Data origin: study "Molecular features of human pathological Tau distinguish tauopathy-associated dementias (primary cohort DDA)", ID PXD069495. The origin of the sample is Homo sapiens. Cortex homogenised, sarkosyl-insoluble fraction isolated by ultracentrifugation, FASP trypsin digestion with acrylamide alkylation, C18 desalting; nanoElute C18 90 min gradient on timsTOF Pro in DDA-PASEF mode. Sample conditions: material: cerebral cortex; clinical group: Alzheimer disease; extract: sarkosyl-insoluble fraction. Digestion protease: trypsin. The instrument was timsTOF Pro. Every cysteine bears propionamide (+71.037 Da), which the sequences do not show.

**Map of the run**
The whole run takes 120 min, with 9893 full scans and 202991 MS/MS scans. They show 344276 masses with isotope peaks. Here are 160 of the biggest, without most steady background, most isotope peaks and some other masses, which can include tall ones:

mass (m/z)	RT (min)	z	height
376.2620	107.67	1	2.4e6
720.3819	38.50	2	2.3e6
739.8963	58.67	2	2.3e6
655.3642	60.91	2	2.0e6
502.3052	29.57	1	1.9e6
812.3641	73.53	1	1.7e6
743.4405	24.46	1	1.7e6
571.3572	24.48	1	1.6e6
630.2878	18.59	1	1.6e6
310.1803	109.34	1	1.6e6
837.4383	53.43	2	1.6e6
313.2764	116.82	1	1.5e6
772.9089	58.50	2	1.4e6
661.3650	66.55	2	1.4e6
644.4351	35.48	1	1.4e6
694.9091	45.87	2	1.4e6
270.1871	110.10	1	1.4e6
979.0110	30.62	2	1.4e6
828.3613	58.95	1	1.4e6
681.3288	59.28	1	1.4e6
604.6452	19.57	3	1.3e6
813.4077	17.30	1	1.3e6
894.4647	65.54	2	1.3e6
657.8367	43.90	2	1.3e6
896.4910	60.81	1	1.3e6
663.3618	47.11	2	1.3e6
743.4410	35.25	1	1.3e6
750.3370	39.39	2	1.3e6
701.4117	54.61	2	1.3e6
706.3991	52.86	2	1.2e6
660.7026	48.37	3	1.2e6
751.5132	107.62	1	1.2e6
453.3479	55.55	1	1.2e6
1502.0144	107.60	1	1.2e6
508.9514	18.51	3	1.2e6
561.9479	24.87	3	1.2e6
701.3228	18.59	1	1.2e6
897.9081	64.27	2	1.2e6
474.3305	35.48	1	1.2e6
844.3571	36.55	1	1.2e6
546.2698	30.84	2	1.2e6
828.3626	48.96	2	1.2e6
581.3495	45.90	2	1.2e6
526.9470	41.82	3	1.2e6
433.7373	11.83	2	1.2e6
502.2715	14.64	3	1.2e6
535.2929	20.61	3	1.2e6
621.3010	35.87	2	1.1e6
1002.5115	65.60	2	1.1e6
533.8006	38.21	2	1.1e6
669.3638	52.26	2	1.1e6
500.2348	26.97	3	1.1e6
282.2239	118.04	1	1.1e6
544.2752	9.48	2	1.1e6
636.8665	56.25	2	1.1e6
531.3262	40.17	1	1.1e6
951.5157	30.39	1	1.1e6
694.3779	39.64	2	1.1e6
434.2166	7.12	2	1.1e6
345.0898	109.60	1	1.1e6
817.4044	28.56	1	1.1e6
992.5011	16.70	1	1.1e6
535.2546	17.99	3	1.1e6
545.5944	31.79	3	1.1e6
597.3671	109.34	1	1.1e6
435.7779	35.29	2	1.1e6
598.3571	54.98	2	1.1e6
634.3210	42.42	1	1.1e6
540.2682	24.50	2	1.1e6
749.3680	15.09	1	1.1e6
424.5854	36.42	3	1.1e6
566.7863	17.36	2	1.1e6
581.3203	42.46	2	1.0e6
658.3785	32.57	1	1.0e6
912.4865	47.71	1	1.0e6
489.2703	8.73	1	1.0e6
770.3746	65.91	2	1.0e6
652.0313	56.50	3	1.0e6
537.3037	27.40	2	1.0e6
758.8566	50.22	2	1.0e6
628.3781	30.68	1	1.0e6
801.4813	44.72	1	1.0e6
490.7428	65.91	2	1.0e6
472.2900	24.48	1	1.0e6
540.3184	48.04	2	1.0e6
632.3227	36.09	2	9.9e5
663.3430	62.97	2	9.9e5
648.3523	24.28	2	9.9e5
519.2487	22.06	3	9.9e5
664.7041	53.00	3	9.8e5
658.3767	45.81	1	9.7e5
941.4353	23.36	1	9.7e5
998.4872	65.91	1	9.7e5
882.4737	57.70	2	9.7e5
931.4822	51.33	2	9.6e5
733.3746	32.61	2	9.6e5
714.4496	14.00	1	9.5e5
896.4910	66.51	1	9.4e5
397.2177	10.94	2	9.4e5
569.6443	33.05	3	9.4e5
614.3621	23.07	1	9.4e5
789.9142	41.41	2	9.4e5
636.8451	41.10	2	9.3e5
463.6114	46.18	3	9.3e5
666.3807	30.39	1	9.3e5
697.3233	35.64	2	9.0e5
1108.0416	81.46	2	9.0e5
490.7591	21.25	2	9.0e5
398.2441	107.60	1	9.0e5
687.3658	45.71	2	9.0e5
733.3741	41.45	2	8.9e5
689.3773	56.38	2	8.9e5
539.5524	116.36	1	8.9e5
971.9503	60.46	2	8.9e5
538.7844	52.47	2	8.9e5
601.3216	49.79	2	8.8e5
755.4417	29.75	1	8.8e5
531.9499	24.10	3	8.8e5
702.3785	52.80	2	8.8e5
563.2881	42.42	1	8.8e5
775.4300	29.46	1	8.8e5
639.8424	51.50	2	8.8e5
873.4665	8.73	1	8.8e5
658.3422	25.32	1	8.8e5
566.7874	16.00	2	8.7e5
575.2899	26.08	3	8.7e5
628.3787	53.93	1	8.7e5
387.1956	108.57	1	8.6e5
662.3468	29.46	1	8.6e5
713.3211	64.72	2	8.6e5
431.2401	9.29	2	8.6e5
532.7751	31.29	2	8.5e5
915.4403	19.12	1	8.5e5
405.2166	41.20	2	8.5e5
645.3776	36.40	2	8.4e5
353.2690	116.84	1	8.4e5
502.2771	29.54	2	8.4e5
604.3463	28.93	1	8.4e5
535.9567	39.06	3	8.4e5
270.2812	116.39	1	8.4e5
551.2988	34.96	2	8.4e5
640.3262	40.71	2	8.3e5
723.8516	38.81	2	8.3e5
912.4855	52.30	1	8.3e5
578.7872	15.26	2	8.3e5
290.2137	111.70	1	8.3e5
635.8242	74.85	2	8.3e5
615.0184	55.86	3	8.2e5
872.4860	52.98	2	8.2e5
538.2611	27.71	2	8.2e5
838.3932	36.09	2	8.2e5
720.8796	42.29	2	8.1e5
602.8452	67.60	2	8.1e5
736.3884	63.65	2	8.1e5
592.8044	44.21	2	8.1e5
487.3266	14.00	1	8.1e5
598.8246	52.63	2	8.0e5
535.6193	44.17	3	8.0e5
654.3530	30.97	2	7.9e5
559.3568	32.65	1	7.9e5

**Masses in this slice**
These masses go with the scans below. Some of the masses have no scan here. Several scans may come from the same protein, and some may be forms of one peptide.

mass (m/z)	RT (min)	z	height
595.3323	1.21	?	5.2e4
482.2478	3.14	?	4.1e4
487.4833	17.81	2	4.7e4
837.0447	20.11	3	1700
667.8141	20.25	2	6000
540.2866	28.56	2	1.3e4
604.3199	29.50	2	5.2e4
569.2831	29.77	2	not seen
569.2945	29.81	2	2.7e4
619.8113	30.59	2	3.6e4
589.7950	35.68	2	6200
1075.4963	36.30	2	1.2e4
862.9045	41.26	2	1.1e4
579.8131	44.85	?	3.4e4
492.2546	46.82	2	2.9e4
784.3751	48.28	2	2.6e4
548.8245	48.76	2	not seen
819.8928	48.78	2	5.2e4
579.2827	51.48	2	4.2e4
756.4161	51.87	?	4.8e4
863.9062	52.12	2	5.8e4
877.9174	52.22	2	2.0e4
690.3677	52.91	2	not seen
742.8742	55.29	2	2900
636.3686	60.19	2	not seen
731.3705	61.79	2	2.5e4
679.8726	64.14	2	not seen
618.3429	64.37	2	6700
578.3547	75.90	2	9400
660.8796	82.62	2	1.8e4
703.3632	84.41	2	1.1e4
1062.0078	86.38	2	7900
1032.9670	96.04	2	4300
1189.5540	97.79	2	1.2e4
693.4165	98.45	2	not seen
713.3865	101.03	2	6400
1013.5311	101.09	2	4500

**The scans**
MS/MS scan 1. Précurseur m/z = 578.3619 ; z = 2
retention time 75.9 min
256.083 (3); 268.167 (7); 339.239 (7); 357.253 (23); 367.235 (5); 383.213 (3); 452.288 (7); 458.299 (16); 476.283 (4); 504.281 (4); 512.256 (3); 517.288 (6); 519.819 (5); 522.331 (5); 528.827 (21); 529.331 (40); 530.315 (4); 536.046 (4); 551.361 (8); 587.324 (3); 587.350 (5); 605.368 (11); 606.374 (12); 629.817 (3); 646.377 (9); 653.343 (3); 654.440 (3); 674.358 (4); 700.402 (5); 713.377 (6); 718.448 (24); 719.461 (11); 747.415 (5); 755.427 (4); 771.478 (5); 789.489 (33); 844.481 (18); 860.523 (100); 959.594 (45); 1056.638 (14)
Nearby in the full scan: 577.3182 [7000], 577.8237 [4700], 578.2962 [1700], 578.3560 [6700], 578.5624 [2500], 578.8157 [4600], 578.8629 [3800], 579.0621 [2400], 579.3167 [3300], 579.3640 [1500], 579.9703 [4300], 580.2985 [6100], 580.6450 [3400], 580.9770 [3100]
Peak assignments: 357.253 = y3 +PLK; 458.299 = y4 +T; 605.368 = y5 +F; 718.448 = y6 +L; 789.489 = y7 +A; 860.523 = y8 +A; 959.594 = y9 +V; 1056.638 = y10 +P; 528.827 = y10 2+; 367.235 = b4; 551.361 = b6 +AL; 339.239 = y3-H2O; 587.350 = y5-H2O; 771.478 = y7-H2O; 519.819 = y10-H2O 2+; 268.167 = int PVA; 452.288 = int PVAAL
Candidates:
1. VPVAALFTPLK [0.99]
Protein: Protein transport protein Sec23A (SEC23A, Q15436)

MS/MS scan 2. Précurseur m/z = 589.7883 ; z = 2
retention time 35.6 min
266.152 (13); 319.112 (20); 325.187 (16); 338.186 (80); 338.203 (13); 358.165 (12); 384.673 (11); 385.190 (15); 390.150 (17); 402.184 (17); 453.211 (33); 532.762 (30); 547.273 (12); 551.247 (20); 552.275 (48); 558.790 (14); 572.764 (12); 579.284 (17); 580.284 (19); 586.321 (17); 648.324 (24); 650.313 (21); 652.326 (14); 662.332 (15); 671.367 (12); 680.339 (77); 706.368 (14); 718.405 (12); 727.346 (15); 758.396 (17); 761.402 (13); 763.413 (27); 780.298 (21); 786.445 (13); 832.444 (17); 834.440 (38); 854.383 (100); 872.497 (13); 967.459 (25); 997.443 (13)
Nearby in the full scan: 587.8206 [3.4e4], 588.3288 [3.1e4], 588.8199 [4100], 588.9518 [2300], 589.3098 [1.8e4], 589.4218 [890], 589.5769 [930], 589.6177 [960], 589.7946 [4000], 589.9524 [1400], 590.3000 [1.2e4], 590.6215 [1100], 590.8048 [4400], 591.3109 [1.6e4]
Peak assignments: 338.186 = y2 +YR; 453.211 = y3 +D; 552.275 = y4 +V; 680.339 = y5 +Q; 854.383 = y6 +C; 967.459 = y7 +L; 532.762 = y8 2+ +P; 325.187 = b3 +NPL; 662.332 = y5-H2O; 385.190 = int PLC; 727.346 = int PLCQVD
Candidates:
1. NPLCQVDYR [0.99]
Protein: Protein transport protein Sec23A (SEC23A, Q15436) (or a close relative)

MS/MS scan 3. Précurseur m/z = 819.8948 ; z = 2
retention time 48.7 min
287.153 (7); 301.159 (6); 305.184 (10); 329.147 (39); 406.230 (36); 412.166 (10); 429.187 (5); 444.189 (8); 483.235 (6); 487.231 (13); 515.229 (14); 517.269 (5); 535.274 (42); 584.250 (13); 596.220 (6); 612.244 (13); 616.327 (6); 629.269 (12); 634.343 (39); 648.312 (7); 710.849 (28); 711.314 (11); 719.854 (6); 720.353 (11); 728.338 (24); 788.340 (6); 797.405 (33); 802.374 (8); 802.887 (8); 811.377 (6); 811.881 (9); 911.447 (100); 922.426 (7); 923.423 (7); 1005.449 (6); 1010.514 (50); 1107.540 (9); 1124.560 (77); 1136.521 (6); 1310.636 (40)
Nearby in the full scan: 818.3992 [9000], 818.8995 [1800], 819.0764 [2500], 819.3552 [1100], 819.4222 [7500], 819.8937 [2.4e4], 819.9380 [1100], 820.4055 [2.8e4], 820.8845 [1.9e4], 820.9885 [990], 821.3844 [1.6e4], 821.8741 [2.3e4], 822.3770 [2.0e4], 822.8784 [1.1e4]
Peak assignments: 305.184 = y3 +SAK; 406.230 = y4 +T; 535.274 = y5 +E; 634.343 = y6 +V; 797.405 = y7 +Y; 911.447 = y8 +N; 1010.514 = y9 +V; 1124.560 = y10 +N; 1310.636 = y11 +W; 719.854 = y12 2+ +Q; 329.147 = b3 +AEQ; 515.229 = b4 +W; 629.269 = b5 +N; 728.338 = b6 +V; 1005.449 = b8 +NY; 517.269 = y5-H2O; 616.327 = y6-H2O; 1107.540 = y10-NH3; 710.849 = y12-H2O 2+; 612.244 = b5-NH3; 711.314 = b6-NH3; 487.231 = a4; 811.377 = prec-NH3 2+; 429.187 = int QWN; 444.189 = int EQW; 720.353 = y12 2+ 13C; 811.881 = prec-NH3 2+ 13C
Candidates:
1. AEQWNVNYVETSAK [0.99]
Protein: Ras-related protein Ral-A (RALA, P11233)

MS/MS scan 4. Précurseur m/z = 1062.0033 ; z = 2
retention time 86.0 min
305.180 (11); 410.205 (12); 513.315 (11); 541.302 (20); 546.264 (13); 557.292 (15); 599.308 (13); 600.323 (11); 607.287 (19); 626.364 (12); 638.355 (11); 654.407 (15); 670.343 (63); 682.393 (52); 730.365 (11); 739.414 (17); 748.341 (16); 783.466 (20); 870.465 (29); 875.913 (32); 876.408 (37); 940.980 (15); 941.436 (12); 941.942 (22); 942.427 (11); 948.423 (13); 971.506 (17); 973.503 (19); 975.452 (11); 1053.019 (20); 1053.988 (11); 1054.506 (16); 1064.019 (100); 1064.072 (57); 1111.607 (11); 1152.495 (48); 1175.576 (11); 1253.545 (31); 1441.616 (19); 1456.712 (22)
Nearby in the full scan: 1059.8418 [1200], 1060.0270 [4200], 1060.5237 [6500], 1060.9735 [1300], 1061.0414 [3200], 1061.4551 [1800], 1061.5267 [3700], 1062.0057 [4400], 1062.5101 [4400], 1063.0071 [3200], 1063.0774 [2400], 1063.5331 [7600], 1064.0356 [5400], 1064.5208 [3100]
Peak assignments: 305.180 = y3 +GTK; 607.287 = y5 +CQ; 1152.495 = y10; 1253.545 = y11 +T; 1441.616 = y13 +GM; 875.913 = y16 2+ +PVL; 941.436 = y17 2+ +M; 682.393 = b6; 739.414 = b7 +G; 870.465 = b8 +M; 971.506 = b9 +T; 876.408 = y16 2+ 13C; 941.942 = y17 2+ 13C
Candidates:
1. LQMPVLGMTPADDFCQGTK [0.90]
Protein: Dihydropyrimidinase-related protein 4 (DPYSL4, O14531)

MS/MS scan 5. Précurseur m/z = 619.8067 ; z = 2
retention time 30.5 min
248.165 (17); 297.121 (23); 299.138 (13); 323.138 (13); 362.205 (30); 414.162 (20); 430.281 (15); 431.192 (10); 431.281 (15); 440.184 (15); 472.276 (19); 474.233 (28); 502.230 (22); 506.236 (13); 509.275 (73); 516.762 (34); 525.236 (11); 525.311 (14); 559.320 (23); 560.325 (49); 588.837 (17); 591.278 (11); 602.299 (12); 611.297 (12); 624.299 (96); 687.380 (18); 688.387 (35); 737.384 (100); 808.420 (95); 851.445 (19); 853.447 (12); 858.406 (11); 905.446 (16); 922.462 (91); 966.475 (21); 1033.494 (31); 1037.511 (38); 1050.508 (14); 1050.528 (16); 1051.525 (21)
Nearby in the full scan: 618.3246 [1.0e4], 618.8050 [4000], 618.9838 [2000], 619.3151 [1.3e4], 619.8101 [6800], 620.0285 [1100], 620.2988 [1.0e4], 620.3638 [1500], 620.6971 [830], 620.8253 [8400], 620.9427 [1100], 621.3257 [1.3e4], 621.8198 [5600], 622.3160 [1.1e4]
Peak assignments: 248.165 = y2 +TK; 362.205 = y3 +N; 509.275 = y4 +F; 624.299 = y5 +D; 737.384 = y6 +L; 808.420 = y7 +A; 922.462 = y8 +N; 1050.528 = y9 +Q; 431.192 = b4; 502.230 = b5 +A; 905.446 = y8-NH3; 1033.494 = y9-NH3; 516.762 = y9-H2O 2+; 299.138 = b3-H2O; 414.162 = b4-NH3; 474.233 = a5; 611.297 = prec-NH3 2+
Candidates:
1. TSQNALDFNTK [0.99]
Protein: Phospholipid-transporting ATPase IA (ATP8A1, Q9Y2Q0)

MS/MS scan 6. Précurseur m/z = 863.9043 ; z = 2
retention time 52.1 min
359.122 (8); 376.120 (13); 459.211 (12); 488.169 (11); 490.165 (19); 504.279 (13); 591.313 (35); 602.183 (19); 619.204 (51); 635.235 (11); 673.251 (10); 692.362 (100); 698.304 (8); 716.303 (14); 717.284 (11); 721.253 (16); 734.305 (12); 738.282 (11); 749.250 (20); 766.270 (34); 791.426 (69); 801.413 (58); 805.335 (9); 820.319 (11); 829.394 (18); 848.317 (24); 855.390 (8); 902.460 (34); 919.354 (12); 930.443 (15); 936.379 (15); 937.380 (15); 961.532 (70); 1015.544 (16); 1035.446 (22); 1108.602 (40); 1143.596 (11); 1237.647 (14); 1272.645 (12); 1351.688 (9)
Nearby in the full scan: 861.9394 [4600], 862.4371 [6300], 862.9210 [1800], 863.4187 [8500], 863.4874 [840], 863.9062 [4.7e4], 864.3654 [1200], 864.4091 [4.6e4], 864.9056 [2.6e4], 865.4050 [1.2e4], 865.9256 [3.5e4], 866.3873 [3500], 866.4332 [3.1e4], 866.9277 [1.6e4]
Peak assignments: 504.279 = y5; 591.313 = y6 +S; 692.362 = y7 +T; 791.426 = y8 +V; 961.532 = y10 +VA; 1108.602 = y11 +F; 1237.647 = y12 +E; 1351.688 = y13 +N; 376.120 = b3 +MDE; 490.165 = b4 +N; 619.204 = b5 +E; 766.270 = b6 +F; 936.379 = b8 +VA; 1035.446 = b9 +V; 602.183 = b5-NH3; 749.250 = b6-NH3; 848.317 = b7-NH3; 919.354 = b8-NH3; 738.282 = a6; 855.390 = prec-NH3 2+; 359.122 = int DEN; 937.380 = b8 13C
Candidates:
1. MDENEFVAVTSTNAAK [0.99]
Protein: Dihydropyrimidinase-related protein 4 (DPYSL4, O14531)

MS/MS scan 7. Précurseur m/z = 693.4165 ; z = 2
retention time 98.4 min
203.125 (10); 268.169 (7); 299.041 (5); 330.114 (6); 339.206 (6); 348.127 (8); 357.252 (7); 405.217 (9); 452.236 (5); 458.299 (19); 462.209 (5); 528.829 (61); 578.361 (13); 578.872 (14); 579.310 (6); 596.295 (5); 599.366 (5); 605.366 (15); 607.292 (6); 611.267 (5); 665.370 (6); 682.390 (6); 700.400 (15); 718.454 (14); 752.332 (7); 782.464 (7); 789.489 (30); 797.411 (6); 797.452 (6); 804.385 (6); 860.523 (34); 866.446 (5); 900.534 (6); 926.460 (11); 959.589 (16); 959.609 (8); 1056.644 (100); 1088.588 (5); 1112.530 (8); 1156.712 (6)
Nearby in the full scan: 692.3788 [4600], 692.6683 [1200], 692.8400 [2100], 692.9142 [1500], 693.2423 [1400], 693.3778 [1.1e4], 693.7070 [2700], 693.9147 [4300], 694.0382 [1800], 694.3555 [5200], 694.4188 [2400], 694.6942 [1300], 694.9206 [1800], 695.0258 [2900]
Relative to scan 1, the neutral mass is about 230.11 Da heavier. Recurring here: that scan's y4, y5, y6, y7, y8, y9, y10 and y10 2+.
Peak assignments: 357.252 = y3 +PLK; 458.299 = y4 +T; 605.366 = y5 +F; 718.454 = y6 +L; 789.489 = y7 +A; 860.523 = y8 +A; 959.589 = y9 +V; 1056.644 = y10 +P; 528.829 = y10 2+; 578.361 = y11 2+ +V; 203.125 = a2; 268.169 = int PVA; 339.206 = int PVAA
Candidates:
1. MVVPVAALFTPLK [0.99]
Protein: Protein transport protein Sec23A (SEC23A, Q15436)

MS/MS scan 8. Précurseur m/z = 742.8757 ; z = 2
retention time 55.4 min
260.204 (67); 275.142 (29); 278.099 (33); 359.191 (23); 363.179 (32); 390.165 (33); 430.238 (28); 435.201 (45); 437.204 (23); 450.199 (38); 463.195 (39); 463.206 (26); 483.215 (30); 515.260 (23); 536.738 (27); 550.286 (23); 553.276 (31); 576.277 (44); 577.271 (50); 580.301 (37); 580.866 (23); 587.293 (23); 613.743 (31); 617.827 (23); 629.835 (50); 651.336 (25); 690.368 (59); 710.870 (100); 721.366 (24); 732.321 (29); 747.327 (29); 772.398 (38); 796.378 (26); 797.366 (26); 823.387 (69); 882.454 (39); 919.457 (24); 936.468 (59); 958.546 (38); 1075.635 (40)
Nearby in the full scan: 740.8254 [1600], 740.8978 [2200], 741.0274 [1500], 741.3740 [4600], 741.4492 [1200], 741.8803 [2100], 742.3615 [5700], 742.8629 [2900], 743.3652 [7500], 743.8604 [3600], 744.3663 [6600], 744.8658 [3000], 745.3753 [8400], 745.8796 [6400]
Peak assignments: 580.301 = y9 2+; 629.835 = y10 2+ +V; 463.195 = b4; 576.277 = b5 +L; 772.398 = b7-CH4SO; 435.201 = a4; 710.870 = prec-CH4SO 2+
Candidates:
1. [Gln->pyro-Glu]-QDVHLLM[Oxidation]TNCIK [0.90]
Protein: AP-1 complex subunit gamma-1 (AP1G1, O43747)

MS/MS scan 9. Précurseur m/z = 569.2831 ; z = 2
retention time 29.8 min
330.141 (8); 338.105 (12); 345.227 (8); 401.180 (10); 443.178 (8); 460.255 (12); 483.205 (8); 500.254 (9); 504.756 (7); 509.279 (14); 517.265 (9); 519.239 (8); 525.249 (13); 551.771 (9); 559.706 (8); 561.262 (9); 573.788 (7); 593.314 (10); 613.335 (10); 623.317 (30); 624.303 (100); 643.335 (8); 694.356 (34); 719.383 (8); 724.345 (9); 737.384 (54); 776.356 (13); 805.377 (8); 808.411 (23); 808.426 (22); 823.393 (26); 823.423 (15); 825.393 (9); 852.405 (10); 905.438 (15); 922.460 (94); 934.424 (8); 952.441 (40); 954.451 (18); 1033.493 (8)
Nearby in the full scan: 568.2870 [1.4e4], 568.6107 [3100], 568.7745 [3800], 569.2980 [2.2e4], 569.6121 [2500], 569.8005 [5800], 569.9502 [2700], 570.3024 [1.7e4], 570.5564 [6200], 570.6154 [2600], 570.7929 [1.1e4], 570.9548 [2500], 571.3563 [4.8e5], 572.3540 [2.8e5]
Compared with scan 5, this peptide measures about 101.05 Da lighter. Recurring here: that scan's y4, y5, y6, y7 and y8. Moved by the same mass: that scan's b4 to 330.141 (b3 here), b5 to 401.180 (b4 here).
Peak assignments: 509.279 = y4; 624.303 = y5 +D; 737.384 = y6 +L; 808.426 = y7 +A; 922.460 = y8 +N; 330.141 = b3 +SQN; 401.180 = b4 +A; 776.356 = b7 +LDF; 719.383 = y6-H2O; 905.438 = y8-NH3; 1033.493 = y9-NH3
Candidates:
1. SQNALDFNTK [0.99]
Protein: Phospholipid-transporting ATPase IA (ATP8A1, Q9Y2Q0)

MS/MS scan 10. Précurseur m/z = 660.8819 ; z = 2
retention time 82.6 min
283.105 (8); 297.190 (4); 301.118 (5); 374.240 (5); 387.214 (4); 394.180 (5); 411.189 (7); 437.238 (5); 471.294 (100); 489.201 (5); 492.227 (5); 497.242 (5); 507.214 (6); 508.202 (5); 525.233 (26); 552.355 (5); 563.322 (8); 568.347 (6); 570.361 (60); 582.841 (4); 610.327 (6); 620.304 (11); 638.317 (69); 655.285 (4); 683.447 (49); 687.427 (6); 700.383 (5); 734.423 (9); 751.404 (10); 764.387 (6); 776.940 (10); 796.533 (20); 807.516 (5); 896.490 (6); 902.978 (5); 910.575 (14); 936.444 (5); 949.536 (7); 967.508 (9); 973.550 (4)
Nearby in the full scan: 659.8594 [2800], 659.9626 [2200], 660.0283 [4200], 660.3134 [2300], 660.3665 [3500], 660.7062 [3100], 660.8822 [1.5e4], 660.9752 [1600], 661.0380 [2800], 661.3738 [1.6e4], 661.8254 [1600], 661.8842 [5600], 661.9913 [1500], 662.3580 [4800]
Peak assignments: 374.240 = y4; 471.294 = y5 +P; 570.361 = y6 +V; 683.447 = y7 +I; 796.533 = y8 +L; 910.575 = y9 +N; 411.189 = b4; 525.233 = b5 +N; 638.317 = b6 +L; 751.404 = b7 +I; 508.202 = b5-NH3; 620.304 = b6-H2O; 283.105 = int GEN-H2O; 301.118 = int GEN
Candidates:
1. [Gln->pyro-Glu]-QIGENLIVPGGIK [0.99]
Protein: Dihydropyrimidinase-related protein 4 (DPYSL4, O14531)

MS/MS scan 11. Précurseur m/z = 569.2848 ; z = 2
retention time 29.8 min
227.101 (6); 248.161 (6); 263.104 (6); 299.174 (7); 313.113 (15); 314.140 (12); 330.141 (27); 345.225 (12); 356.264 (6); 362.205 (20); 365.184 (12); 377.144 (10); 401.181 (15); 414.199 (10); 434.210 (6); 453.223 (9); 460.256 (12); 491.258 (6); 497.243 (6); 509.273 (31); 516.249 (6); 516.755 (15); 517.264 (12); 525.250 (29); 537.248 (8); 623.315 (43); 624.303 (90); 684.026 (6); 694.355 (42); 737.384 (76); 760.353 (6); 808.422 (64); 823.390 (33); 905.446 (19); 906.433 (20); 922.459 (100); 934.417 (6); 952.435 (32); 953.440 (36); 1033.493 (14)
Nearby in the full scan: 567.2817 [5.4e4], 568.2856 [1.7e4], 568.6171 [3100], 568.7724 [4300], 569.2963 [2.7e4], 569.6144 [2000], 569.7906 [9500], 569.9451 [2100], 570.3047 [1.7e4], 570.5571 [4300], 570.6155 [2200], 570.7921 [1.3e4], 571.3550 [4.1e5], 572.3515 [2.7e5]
Same precursor as scan 9 and at about the same time. The peaks in common include scan 9's b3, b4, y4, y5, y6, y7 and y8.
Peak assignments: 248.161 = y2 +TK; 362.205 = y3 +N; 509.273 = y4 +F; 624.303 = y5 +D; 737.384 = y6 +L; 808.422 = y7 +A; 922.459 = y8 +N; 330.141 = b3 +SQN; 401.181 = b4 +A; 491.258 = y4-H2O; 905.446 = y8-NH3; 453.223 = y8-NH3 2+; 1033.493 = y9-NH3; 516.755 = y9-H2O 2+; 313.113 = b3-NH3; 263.104 = int DF; 299.174 = int NAL; 377.144 = int DFN; 414.199 = int NALD
Candidates:
1. SQNALDFNTK [0.99]
Protein: Phospholipid-transporting ATPase IA (ATP8A1, Q9Y2Q0)

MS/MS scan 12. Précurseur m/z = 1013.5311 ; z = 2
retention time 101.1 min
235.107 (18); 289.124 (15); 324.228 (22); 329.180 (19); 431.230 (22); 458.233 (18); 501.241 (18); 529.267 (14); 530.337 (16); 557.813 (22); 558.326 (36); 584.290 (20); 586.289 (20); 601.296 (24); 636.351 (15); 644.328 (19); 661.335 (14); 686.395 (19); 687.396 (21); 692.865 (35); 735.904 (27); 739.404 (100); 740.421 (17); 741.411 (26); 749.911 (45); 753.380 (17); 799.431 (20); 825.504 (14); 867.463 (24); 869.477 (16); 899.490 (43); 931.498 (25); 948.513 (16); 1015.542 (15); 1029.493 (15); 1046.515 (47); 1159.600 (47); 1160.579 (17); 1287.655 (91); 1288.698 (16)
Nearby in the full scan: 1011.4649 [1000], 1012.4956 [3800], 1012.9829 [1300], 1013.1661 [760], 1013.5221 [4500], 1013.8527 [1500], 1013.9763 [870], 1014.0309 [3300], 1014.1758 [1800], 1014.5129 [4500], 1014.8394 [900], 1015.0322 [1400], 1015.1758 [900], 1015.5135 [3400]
Peak assignments: 529.267 = y4; 739.404 = y6 +PI; 867.463 = y7 +Q; 458.233 = b4; 586.289 = b5 +Q; 899.490 = b8 +SLI; 1046.515 = b9 +M[Oxidation]; 1159.600 = b10 +I; 1287.655 = b11 +Q; 235.107 = y2-H2O; 1029.493 = b9-NH3; 329.180 = a3; 324.228 = int PIL; 558.326 = int PILYA
Candidates:
1. QDLTQSLIM[Oxidation]IQPILYAY [0.85]
Protein: Protein transport protein Sec23A (SEC23A, Q15436)

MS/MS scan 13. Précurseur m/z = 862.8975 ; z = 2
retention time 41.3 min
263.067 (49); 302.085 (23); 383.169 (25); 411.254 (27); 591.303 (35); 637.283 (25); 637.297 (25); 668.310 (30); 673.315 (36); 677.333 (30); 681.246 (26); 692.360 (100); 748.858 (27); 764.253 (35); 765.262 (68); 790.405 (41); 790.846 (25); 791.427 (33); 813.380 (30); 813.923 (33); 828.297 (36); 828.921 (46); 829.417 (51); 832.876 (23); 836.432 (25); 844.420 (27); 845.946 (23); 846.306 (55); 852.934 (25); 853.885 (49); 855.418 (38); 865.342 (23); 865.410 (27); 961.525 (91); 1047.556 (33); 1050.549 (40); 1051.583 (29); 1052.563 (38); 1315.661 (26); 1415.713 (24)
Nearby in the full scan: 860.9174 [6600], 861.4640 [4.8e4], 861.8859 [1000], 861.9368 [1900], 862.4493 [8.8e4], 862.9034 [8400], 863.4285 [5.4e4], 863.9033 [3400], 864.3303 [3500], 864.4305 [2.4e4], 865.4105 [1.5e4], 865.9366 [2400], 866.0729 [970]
Peak assignments: 591.303 = y6; 692.360 = y7 +T; 791.427 = y8 +V; 961.525 = y10 +VA; 263.067 = b2 +M[Oxidation]D; 764.253 = b6; 1315.661 = y13-H2O; 846.306 = b7-NH3; 853.885 = prec-H2O 2+
Candidates:
1. M[Oxidation]DENE[Dehydrated]FVAVTSTNAAK [0.20]
2. M[Oxidation]DE[Dehydrated]NEFVAVTSTNAAK [0.15]
Same sequence; the site is what is uncertain.
Protein: Dihydropyrimidinase-related protein 4 (DPYSL4, O14531), if the peptide is right

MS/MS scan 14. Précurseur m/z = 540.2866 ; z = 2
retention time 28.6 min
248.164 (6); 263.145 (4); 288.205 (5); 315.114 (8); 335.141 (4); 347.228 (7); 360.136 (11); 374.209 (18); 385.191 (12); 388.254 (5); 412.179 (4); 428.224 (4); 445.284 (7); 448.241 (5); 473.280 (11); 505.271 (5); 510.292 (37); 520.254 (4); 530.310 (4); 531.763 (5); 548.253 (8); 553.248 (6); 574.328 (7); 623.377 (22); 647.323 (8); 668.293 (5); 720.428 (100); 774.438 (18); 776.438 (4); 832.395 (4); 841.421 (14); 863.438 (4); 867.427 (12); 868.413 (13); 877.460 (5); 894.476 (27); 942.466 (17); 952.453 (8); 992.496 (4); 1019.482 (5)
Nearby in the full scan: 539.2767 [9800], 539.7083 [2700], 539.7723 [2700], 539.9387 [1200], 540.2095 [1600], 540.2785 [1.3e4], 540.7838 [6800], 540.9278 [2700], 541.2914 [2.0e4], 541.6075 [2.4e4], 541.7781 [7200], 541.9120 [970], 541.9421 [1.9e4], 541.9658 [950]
Peak assignments: 248.164 = y2 +TK; 347.228 = y3 +V; 510.292 = y4 +Y; 623.377 = y5 +L; 720.428 = y6 +P; 894.476 = y7 +C; 360.136 = b3 +ANC; 832.395 = b7; 877.460 = y7-NH3; 553.248 = b5-NH3; 531.763 = prec-NH3 2+; 374.209 = int PLY; 385.191 = int CPL; 548.253 = int CPLY; 574.328 = int PLYVT
Candidates:
1. ANCPLYVTK [0.99]
Protein: Dihydropyrimidinase-related protein 4 (DPYSL4, O14531)

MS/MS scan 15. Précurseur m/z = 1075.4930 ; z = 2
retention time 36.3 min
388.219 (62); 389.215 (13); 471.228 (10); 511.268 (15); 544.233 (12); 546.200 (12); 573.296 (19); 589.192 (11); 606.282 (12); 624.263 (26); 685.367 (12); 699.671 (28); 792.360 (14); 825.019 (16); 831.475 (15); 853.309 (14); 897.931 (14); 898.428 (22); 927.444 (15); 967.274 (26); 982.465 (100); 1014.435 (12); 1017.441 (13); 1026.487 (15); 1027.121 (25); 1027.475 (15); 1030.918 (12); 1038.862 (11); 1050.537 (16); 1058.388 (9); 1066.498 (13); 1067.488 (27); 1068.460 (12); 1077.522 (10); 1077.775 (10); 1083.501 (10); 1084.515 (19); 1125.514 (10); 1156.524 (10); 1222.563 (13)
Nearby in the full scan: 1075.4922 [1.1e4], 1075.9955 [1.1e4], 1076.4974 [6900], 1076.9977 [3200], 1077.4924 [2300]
Peak assignments: 388.219 = y4; 573.296 = y6 +GQ; 1026.487 = y11; 1083.501 = y12 +G; 982.465 = y22 2+; 624.263 = b7; 792.360 = b9 +PA; 1067.488 = b12 +GFA; 1066.498 = prec-H2O 2+
Candidates:
1. GEP[Oxidation]GPP[Oxidation]GPAGFAGPP[Oxidation]GADGQP[Oxidation]GAK [0.30]
Protein: Collagen alpha-1(I) chain (COL1A1, P02452), if the peptide is right

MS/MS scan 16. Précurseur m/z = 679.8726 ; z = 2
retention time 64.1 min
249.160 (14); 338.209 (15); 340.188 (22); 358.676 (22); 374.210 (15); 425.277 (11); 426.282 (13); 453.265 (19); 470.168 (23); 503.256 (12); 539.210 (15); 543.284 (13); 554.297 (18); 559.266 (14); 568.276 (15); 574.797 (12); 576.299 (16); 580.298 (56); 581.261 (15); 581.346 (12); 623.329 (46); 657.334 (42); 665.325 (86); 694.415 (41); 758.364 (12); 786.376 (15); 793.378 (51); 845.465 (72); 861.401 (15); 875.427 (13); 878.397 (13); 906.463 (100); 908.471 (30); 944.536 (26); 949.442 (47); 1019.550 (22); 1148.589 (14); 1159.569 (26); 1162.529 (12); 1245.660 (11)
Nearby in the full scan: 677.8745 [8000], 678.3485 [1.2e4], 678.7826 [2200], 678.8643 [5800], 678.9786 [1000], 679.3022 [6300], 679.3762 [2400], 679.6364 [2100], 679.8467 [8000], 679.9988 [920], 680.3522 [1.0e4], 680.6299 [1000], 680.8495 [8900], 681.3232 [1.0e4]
Peak assignments: 568.276 = y4; 665.325 = y5 +P; 793.378 = y6 +Q; 906.463 = y7 +L; 1019.550 = y8 +L; 1148.589 = y9 +E; 574.797 = y9 2+; 1245.660 = y10 +P; 623.329 = y10 2+; 340.188 = b3 +LPE; 453.265 = b4 +L; 694.415 = b6 +LQ; 425.277 = a4
Candidates:
1. LPELLQPYTER [0.99]
Protein: Bifunctional coenzyme A synthase (COASY, Q13057)

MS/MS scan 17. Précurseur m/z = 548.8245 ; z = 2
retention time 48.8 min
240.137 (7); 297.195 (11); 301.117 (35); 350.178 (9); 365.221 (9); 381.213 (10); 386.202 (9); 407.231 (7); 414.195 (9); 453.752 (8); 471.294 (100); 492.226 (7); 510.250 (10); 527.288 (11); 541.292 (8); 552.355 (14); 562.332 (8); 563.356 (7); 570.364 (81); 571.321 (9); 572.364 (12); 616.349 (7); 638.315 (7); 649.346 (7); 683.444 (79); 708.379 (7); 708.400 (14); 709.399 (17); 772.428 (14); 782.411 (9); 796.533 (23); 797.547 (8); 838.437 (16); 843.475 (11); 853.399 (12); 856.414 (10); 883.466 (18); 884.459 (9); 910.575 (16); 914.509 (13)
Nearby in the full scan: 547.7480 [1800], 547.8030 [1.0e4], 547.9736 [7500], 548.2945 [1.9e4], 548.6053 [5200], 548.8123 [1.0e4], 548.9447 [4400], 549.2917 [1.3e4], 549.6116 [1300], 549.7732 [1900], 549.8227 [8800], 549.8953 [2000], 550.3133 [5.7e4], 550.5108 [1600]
Against scan 10, this peptide measures about 224.11 Da lighter. Recurring here: that scan's y5, y6, y7, y8 and y9. Shifted by that mass: that scan's b5 to 301.117 (b3 here), b6 to 414.195 (b4 here), b7 to 527.288 (b5 here).
Peak assignments: 471.294 = y5; 570.364 = y6 +V; 683.444 = y7 +I; 796.533 = y8 +L; 910.575 = y9 +N; 301.117 = b3 +GEN; 414.195 = b4 +L; 527.288 = b5 +I; 510.250 = b5-NH3; 386.202 = a4
Candidates:
1. GENLIVPGGIK [0.99]
Protein: Dihydropyrimidinase-related protein 4 (DPYSL4, O14531)

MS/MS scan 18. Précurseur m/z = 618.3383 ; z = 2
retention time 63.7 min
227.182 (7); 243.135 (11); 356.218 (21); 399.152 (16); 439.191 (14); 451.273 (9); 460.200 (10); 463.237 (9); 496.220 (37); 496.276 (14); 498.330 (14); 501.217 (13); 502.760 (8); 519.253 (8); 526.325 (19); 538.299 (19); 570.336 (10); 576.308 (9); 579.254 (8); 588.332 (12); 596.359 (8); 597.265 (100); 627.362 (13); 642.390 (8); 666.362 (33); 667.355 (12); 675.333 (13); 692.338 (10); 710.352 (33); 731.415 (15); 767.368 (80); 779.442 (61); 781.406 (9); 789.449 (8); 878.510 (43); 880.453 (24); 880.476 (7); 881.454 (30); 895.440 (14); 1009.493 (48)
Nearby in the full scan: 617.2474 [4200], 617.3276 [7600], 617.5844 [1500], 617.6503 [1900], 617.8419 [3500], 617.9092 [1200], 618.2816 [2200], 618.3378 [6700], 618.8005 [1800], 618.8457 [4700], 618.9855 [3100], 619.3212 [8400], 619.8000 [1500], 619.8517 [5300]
Peak assignments: 439.191 = y4; 496.220 = y5 +G; 597.265 = y6 +T; 710.352 = y7 +I; 767.368 = y8 +G; 880.453 = y9 +L; 1009.493 = y10 +E; 356.218 = b3 +LLE; 526.325 = b5 +LG; 579.254 = y6-H2O; 692.338 = y7-H2O; 498.330 = a5; 243.135 = int LE
Candidates:
1. LLELGITGPEGH [0.99]
Protein: Dihydropyrimidinase-related protein 4 (DPYSL4, O14531)

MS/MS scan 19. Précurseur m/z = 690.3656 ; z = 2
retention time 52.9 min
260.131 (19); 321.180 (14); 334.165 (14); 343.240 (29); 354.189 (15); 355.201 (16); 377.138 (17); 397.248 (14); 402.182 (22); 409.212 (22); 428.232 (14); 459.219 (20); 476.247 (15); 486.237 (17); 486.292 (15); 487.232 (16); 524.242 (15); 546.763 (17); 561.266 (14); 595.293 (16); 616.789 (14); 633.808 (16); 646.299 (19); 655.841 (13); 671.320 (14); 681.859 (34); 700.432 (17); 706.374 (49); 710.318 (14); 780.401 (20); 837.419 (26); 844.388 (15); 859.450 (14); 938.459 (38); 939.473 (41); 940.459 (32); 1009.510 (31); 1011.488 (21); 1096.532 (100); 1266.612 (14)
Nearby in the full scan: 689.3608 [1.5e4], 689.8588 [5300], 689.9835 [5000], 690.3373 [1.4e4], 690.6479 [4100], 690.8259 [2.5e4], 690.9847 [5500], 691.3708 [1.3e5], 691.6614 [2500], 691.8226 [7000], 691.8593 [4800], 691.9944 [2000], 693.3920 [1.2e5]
Peak assignments: 321.180 = y3 +SSK; 706.374 = y7; 837.419 = y8 +M; 938.459 = y9 +T; 1009.510 = y10 +A; 1096.532 = y11 +S; 1266.612 = y13 +GI; 681.859 = prec-NH3 2+
Candidates:
1. LGISATMLNASSSK [0.99]
Protein: ATP-dependent DNA helicase Q1 (RECQL, P46063)

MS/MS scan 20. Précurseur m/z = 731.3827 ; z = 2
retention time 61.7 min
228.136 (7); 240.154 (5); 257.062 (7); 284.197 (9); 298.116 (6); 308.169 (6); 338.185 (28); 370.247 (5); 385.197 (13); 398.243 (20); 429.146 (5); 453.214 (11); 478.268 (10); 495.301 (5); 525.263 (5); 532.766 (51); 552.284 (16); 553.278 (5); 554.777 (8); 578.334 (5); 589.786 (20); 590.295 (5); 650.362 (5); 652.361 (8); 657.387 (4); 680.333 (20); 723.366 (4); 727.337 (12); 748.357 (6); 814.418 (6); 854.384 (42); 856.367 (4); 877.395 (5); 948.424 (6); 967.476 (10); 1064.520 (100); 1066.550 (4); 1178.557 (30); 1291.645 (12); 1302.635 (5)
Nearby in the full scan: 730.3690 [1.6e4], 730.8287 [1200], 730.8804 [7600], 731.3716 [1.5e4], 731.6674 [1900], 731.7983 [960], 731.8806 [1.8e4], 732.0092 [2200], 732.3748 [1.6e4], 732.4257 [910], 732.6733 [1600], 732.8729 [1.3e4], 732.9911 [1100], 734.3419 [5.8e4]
Against scan 2, the neutral mass is about 283.19 Da heavier. The peaks in common include that scan's y2, y3, y4, y5, y6, y7 and y8 2+.
Peak assignments: 338.185 = y2 +YR; 453.214 = y3 +D; 552.284 = y4 +V; 680.333 = y5 +Q; 854.384 = y6 +C; 967.476 = y7 +L; 1064.520 = y8 +P; 532.766 = y8 2+; 1178.557 = y9 +N; 589.786 = y9 2+; 1291.645 = y10 +L; 284.197 = b3 +AVL; 398.243 = b4 +N; 495.301 = b5 +P; 478.268 = b5-NH3; 370.247 = a4; 228.136 = int LN
Candidates:
1. AVLNPLCQVDYR [0.99]
Protein: Protein transport protein Sec23A (SEC23A, Q15436) (or a close relative)

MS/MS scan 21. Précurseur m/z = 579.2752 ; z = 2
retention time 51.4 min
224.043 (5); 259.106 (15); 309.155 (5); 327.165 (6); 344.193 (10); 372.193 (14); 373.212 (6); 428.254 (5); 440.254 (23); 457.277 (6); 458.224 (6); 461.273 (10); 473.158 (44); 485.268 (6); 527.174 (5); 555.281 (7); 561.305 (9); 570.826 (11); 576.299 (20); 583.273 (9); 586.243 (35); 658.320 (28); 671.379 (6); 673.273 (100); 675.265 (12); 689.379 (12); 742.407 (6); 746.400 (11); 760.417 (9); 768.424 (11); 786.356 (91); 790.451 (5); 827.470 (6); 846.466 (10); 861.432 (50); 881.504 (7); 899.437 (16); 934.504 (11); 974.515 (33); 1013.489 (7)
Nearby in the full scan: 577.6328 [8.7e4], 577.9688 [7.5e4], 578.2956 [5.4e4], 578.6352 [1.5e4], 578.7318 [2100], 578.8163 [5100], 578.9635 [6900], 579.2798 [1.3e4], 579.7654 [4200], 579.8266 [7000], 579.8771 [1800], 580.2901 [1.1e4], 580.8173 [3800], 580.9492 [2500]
Peak assignments: nothing assigned
Candidates: no confident match

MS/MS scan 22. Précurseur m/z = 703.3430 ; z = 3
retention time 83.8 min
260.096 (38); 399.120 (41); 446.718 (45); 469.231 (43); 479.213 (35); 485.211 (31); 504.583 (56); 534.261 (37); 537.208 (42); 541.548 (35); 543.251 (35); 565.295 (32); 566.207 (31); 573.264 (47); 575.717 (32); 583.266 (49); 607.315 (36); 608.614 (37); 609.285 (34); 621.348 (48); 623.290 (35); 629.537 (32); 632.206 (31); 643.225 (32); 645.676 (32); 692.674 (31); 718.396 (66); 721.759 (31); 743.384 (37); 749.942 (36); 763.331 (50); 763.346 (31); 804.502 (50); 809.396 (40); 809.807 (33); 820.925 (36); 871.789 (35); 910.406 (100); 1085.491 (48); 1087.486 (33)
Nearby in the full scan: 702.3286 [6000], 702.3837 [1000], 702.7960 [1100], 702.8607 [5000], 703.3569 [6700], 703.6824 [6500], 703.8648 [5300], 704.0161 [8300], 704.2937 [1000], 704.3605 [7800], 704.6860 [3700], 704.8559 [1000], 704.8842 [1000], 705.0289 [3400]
Peak assignments: 763.346 = y6; 910.406 = y7 +F; 1085.491 = b9; 543.251 = b9 2+
Candidates:
1. THNLNVEYNIFEGVECR [0.60]
Protein: Dihydropyrimidinase-related protein 4 (DPYSL4, O14531), if the peptide is right

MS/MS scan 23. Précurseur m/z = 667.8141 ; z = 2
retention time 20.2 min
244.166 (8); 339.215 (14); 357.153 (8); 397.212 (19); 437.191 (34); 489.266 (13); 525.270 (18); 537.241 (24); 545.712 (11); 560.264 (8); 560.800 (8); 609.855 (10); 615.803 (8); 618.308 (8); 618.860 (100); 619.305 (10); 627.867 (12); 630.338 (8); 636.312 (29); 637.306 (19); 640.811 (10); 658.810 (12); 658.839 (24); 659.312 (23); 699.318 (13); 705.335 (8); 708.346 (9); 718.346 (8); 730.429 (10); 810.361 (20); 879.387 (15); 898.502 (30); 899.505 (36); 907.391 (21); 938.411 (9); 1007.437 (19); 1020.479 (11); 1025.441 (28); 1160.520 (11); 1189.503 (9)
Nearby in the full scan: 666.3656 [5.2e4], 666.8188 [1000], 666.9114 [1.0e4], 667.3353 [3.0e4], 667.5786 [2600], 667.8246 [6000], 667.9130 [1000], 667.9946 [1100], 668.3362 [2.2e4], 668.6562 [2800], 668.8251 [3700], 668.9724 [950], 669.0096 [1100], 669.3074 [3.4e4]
Peak assignments: nothing assigned
Candidates: not identified

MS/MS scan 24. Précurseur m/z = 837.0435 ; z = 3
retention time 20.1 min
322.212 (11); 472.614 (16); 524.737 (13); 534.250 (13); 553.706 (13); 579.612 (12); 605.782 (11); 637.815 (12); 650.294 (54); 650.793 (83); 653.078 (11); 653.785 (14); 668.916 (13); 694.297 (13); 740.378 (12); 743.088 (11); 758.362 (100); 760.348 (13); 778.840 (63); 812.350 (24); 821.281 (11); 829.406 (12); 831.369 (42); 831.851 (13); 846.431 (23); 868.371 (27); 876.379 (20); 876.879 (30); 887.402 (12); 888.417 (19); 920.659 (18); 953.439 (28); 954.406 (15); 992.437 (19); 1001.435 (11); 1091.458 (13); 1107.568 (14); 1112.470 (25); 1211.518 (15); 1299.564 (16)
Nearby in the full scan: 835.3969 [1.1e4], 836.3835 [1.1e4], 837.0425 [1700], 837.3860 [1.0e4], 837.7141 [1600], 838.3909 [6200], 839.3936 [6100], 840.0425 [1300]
Peak assignments: 758.362 = y7; 829.406 = y8 +A; 1299.564 = y13; 650.294 = y13 2+; 778.840 = y16 2+ +P[Oxidation]GS; 992.437 = y20 2+; 953.439 = b11; 605.782 = b14 2+ +P[Oxidation]GS; 812.350 = b18 2+; 876.379 = b20 2+ +GA; 1112.470 = y11-NH3; 524.737 = b12-H2O 2+; 653.785 = b15-NH3 2+; 831.851 = b19-H2O 2+; 831.369 = prec-NH3 3+; 650.793 = y13 2+ 13C; 876.879 = b20 2+ 13C
Candidates:
1. GDAGPAGP[Oxidation]KGEP[Oxidation]GSP[Oxidation]GENGAP[Oxidation]GQMGPR [0.20]
2. GDAGPAGP[Oxidation]KGEP[Oxidation]GSP[Oxidation]GENGAPGQM[Oxidation]GPR [0.10]
Same sequence; the site is what is uncertain.
Protein: Collagen alpha-1(I) chain (COL1A1, P02452), if the peptide is right

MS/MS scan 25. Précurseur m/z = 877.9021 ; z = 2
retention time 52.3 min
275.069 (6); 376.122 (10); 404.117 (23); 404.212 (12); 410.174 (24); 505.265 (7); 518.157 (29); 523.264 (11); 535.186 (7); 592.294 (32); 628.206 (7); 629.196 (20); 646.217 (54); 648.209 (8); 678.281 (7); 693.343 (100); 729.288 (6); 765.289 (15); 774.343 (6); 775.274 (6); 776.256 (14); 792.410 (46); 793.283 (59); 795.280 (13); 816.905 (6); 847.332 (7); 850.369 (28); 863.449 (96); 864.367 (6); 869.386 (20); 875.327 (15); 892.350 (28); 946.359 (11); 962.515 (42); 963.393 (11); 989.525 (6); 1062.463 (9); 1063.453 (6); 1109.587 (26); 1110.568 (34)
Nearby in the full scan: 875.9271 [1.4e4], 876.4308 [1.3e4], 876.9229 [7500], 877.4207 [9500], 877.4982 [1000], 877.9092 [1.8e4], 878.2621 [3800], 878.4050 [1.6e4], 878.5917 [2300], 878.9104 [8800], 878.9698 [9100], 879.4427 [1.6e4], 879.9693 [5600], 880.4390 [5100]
Peak assignments: nothing assigned
Candidates: not identified

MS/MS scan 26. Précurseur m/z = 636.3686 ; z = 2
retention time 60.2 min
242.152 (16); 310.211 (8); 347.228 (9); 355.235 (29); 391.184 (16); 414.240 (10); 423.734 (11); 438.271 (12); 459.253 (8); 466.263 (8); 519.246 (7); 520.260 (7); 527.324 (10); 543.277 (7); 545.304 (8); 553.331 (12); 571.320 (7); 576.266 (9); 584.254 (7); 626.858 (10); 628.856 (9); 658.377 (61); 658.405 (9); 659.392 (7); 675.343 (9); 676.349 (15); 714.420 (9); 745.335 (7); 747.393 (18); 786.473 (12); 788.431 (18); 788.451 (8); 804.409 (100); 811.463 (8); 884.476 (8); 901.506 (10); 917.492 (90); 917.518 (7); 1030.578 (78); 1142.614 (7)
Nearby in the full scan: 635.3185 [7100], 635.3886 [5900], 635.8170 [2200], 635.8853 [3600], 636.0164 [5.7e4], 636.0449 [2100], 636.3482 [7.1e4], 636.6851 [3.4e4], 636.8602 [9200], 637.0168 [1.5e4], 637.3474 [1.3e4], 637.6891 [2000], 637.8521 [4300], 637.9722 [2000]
Peak assignments: 391.184 = y3 +EDK; 676.349 = y6 +TAI; 747.393 = y7 +A; 804.409 = y8 +G; 917.492 = y9 +L; 459.253 = y9 2+; 1030.578 = y10 +L; 242.152 = b2 +LQ; 355.235 = b3 +L
Candidates:
1. LQLLGATAIEDK [0.99]
Protein: Phospholipid-transporting ATPase IA (ATP8A1, Q9Y2Q0)

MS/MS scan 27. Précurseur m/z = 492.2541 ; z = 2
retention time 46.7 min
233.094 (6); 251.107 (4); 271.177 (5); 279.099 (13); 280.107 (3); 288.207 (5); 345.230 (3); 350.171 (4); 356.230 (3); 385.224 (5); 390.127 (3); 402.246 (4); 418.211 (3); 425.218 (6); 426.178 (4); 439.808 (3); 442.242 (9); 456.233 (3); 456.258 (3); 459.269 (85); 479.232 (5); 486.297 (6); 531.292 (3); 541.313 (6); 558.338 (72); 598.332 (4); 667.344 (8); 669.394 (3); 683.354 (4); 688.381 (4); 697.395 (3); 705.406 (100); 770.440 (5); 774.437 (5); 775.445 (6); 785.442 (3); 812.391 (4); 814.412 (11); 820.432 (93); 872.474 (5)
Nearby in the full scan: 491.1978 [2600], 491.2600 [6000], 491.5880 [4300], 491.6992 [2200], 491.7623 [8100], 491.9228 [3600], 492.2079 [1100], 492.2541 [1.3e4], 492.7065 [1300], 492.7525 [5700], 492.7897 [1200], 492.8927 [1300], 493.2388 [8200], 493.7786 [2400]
Peak assignments: 288.207 = y2 +IR; 402.246 = y3 +N; 459.269 = y4 +G; 558.338 = y5 +V; 705.406 = y6 +F; 820.432 = y7 +D; 279.099 = b2 +YD; 271.177 = y2-NH3; 385.224 = y3-NH3; 442.242 = y4-NH3; 541.313 = y5-NH3; 688.381 = y6-NH3; 251.107 = a2; 418.211 = int FVGN
Candidates:
1. YDFVGNIR [0.99]
Protein: Phospholipid-transporting ATPase IA (ATP8A1, Q9Y2Q0)

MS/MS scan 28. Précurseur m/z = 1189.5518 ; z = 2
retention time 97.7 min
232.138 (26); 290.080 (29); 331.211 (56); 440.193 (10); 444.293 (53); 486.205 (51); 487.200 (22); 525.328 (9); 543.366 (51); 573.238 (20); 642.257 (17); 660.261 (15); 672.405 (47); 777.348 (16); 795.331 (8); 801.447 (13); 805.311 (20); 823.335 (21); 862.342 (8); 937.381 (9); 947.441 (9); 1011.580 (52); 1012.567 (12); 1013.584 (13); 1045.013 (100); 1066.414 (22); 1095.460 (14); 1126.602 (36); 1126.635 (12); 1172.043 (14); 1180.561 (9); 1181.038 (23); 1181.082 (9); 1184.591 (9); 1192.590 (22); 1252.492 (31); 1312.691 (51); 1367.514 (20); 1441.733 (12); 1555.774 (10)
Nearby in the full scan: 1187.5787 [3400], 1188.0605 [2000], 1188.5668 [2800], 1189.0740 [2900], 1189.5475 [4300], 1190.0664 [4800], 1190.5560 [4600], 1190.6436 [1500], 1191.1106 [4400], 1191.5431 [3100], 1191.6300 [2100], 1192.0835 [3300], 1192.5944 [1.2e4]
Peak assignments: 232.138 = y2 +GR; 331.211 = y3 +V; 444.293 = y4 +I; 543.366 = y5 +V; 672.405 = y6 +E; 801.447 = y7 +E; 1011.580 = y9 +PL; 1126.602 = y10 +D; 1312.691 = y11 +W; 1441.733 = y12 +E; 1555.774 = y13 +N; 1045.013 = y18 2+; 290.080 = b2 +DC; 486.205 = b4 +PV; 573.238 = b5 +S; 660.261 = b6 +S; 823.335 = b7 +Y; 937.381 = b8 +N; 1066.414 = b9 +E; 1252.492 = b10 +W; 1367.514 = b11 +D; 642.257 = b6-H2O; 805.311 = b7-H2O; 795.331 = a7; 1180.561 = prec-H2O 2+; 1181.038 = prec-NH3 2+
Candidates:
1. DCPVSSYNEWDPLEEVIVGR [0.99]
Protein: Glycine amidinotransferase, mitochondrial (GATM, P50440)

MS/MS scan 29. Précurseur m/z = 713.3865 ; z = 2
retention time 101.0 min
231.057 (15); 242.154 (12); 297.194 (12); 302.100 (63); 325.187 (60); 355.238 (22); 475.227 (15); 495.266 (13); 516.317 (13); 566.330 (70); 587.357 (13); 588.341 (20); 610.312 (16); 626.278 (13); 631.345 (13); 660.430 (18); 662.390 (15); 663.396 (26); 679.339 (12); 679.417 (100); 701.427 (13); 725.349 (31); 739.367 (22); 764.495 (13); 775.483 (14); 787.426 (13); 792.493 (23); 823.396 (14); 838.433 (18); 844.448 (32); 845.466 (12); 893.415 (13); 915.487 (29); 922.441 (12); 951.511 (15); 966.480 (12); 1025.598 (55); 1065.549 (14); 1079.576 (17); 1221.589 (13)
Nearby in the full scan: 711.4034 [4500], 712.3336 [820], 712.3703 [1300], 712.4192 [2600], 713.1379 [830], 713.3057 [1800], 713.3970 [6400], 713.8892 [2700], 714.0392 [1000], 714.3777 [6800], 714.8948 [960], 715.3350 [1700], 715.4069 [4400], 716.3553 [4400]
Peak assignments: 588.341 = y5; 701.427 = y6 +I; 1025.598 = y9 +PNL; 231.057 = b2 +DD; 302.100 = b3 +A; 725.349 = b7; 838.433 = b8 +I; 966.480 = b9 +Q; 1079.576 = b10 +L; 325.187 = int PNL; 566.330 = int PNLIQ; 679.417 = int PNLIQL
Candidates:
1. DDAVPNLIQLITN [0.99]
Protein: AP-1 complex subunit gamma-1 (AP1G1, O43747)

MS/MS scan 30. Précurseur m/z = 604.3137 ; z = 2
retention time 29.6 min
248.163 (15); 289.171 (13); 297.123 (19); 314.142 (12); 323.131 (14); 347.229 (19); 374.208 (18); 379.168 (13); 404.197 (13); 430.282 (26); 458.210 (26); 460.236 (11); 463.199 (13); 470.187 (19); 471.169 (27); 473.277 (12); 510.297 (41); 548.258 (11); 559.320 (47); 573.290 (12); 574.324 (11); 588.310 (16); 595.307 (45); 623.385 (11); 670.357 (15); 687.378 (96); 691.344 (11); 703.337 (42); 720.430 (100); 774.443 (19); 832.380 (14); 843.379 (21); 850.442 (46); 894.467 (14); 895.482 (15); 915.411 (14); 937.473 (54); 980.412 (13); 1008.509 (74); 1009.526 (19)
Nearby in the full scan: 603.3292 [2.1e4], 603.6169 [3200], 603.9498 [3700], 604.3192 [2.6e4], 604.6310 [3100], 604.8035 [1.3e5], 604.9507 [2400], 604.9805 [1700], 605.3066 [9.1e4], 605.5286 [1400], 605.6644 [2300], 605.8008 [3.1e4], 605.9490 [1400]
Compared with scan 14, the neutral mass is about 128.05 Da heavier. The peaks in common include scan 14's y2, y3, y4, y5, y6 and y7.
Peak assignments: 248.163 = y2 +TK; 347.229 = y3 +V; 510.297 = y4 +Y; 623.385 = y5 +L; 720.430 = y6 +P; 894.467 = y7 +C; 1008.509 = y8 +N; 314.142 = b3 +QAN; 297.123 = b3-NH3; 470.187 = b4-H2O; 471.169 = b4-NH3; 843.379 = b7-H2O; 595.307 = prec-H2O 2+; 374.208 = int PLY; 473.277 = int PLYV; 548.258 = int CPLY; 574.324 = int PLYVT
Candidates:
1. QANCPLYVTK [0.99]
Protein: Dihydropyrimidinase-related protein 4 (DPYSL4, O14531)
Probable second peptide in the scan: EAASYQEALAR (2+, m/z 604.80): 559.320 = y5; 687.378 = y6; 850.442 = y7; 937.473 = y8

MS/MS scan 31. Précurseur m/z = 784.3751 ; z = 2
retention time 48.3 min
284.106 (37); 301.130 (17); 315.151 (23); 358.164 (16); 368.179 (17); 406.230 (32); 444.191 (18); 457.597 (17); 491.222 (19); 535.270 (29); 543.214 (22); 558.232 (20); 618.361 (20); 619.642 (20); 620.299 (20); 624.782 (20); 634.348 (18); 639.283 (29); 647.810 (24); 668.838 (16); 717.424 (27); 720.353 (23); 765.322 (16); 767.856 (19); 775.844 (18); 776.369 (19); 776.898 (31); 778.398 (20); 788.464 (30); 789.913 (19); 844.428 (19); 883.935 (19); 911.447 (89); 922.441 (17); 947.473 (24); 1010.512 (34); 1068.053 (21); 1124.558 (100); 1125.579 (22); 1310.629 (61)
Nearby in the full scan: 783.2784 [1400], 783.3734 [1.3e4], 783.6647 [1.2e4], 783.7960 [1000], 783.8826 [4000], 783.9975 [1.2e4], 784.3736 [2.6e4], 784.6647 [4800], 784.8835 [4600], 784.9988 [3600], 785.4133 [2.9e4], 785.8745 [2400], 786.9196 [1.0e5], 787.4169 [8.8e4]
Against scan 3, the neutral mass is about 71.04 Da lighter. The peaks in common include that scan's y4, y5, y6, y8, y9, y10 and y11. Shifted by that mass: that scan's b4 to 444.191 (b3 here), b5 to 558.232 (b4 here).
Peak assignments: 406.230 = y4; 535.270 = y5 +E; 634.348 = y6 +V; 911.447 = y8 +NY; 1010.512 = y9 +V; 1124.558 = y10 +N; 1310.629 = y11 +W; 444.191 = b3 +EQW; 558.232 = b4 +N; 639.283 = b5-H2O; 301.130 = int WN; 491.222 = int NVNY
Candidates:
1. EQWNVNYVETSAK [0.99]
Protein: Ras-related protein Ral-A (RALA, P11233)

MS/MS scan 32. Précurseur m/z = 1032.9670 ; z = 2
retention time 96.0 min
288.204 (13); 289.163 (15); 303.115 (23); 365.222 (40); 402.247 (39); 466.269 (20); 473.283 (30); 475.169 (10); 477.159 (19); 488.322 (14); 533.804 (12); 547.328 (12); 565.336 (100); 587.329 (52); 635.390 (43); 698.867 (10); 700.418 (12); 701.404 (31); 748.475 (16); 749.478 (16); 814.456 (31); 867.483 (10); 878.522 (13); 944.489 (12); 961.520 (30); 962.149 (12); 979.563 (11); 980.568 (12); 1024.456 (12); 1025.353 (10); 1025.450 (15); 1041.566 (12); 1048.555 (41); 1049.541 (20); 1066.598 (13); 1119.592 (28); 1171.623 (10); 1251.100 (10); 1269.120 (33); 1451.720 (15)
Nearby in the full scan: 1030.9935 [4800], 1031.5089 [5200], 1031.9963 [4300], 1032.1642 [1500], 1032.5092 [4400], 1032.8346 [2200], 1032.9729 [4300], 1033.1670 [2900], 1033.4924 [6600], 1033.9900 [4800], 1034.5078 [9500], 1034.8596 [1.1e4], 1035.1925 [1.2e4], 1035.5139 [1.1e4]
Peak assignments: 288.204 = y2 +IR; 488.322 = y4 +SI; 635.390 = y5 +F; 748.475 = y6 +I; 1171.623 = y9 +MYE; 303.115 = b2 +CQ; 477.159 = b3 +C; 1025.353 = b8; 1024.456 = prec-NH3 2+
Candidates:
1. CQCSDSQMYEIFSIIR [0.99]
Protein: Dihydropyrimidinase-related protein 4 (DPYSL4, O14531)

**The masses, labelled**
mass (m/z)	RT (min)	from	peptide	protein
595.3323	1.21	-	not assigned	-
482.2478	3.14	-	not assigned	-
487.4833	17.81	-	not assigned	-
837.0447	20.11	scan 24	GDAGPAGP[Oxidation]KGEP[Oxidation]GSP[Oxidation]GENGAP[Oxidation]GQMGPR (only a guess)	COL1A1, if the peptide is right
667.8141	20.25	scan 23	not assigned	-
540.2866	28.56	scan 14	ANCPLYVTK	DPYSL4
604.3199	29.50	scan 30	QANCPLYVTK	DPYSL4
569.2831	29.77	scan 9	SQNALDFNTK	ATP8A1
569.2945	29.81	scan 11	SQNALDFNTK	ATP8A1
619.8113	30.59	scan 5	TSQNALDFNTK	ATP8A1
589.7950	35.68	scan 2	NPLCQVDYR	SEC23A (or a close relative)
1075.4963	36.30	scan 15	GEP[Oxidation]GPP[Oxidation]GPAGFAGPP[Oxidation]GADGQP[Oxidation]GAK (only a guess)	COL1A1, if the peptide is right
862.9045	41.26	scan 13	M[Oxidation]DENE[Dehydrated]FVAVTSTNAAK (only a guess)	DPYSL4, if the peptide is right
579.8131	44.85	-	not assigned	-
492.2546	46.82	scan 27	YDFVGNIR	ATP8A1
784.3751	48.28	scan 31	EQWNVNYVETSAK	RALA
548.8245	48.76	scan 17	GENLIVPGGIK	DPYSL4
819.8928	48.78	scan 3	AEQWNVNYVETSAK	RALA
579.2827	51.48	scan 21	not assigned	-
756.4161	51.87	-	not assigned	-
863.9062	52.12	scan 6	MDENEFVAVTSTNAAK	DPYSL4
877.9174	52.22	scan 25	not assigned	-
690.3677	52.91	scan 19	LGISATMLNASSSK	RECQL
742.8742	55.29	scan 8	[Gln->pyro-Glu]-QDVHLLM[Oxidation]TNCIK	AP1G1
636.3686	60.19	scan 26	LQLLGATAIEDK	ATP8A1
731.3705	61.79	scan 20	AVLNPLCQVDYR	SEC23A (or a close relative)
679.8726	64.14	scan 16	LPELLQPYTER	COASY
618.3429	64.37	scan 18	LLELGITGPEGH	DPYSL4
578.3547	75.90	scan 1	VPVAALFTPLK	SEC23A
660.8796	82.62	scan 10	[Gln->pyro-Glu]-QIGENLIVPGGIK	DPYSL4
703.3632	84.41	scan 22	THNLNVEYNIFEGVECR (uncertain)	DPYSL4, if the peptide is right
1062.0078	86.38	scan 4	LQMPVLGMTPADDFCQGTK	DPYSL4
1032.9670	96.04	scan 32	CQCSDSQMYEIFSIIR	DPYSL4
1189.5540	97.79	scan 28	DCPVSSYNEWDPLEEVIVGR	GATM
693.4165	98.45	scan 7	MVVPVAALFTPLK	SEC23A
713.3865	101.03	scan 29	DDAVPNLIQLITN	AP1G1
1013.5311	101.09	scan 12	QDLTQSLIM[Oxidation]IQPILYAY	SEC23A

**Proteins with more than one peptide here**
- Scans 1, 2, 7, 12 and 20: 5 peptides of Protein transport protein Sec23A (SEC23A, Q15436). These scans cover residues 34-46, 68-79 and 610-626 of its 765 residues. 2 of the peptides could also come from a close relative.
- Scans 3 and 31: 2 peptides of Ras-related protein Ral-A (RALA, P11233). These scans cover residues 146-159 of its 206 residues.
- Scans 4, 6, 10, 14, 17, 18, 30 and 32: 8 peptides of Dihydropyrimidinase-related protein 4 (DPYSL4, O14531). These scans cover residues 44-56, 76-94, 174-189, 212-223, 245-254 and 375-390 of its 572 residues. Scans 13 and 22 may belong here too.
- Scans 5, 9, 11, 26 and 27: 4 peptides of Phospholipid-transporting ATPase IA (ATP8A1, Q9Y2Q0). These scans cover residues 229-236, 651-662 and 929-939 of its 1164 residues.
- Scans 8 and 29: 2 peptides of AP-1 complex subunit gamma-1 (AP1G1, O43747). These scans cover residues 97-108 and 435-447 of its 822 residues.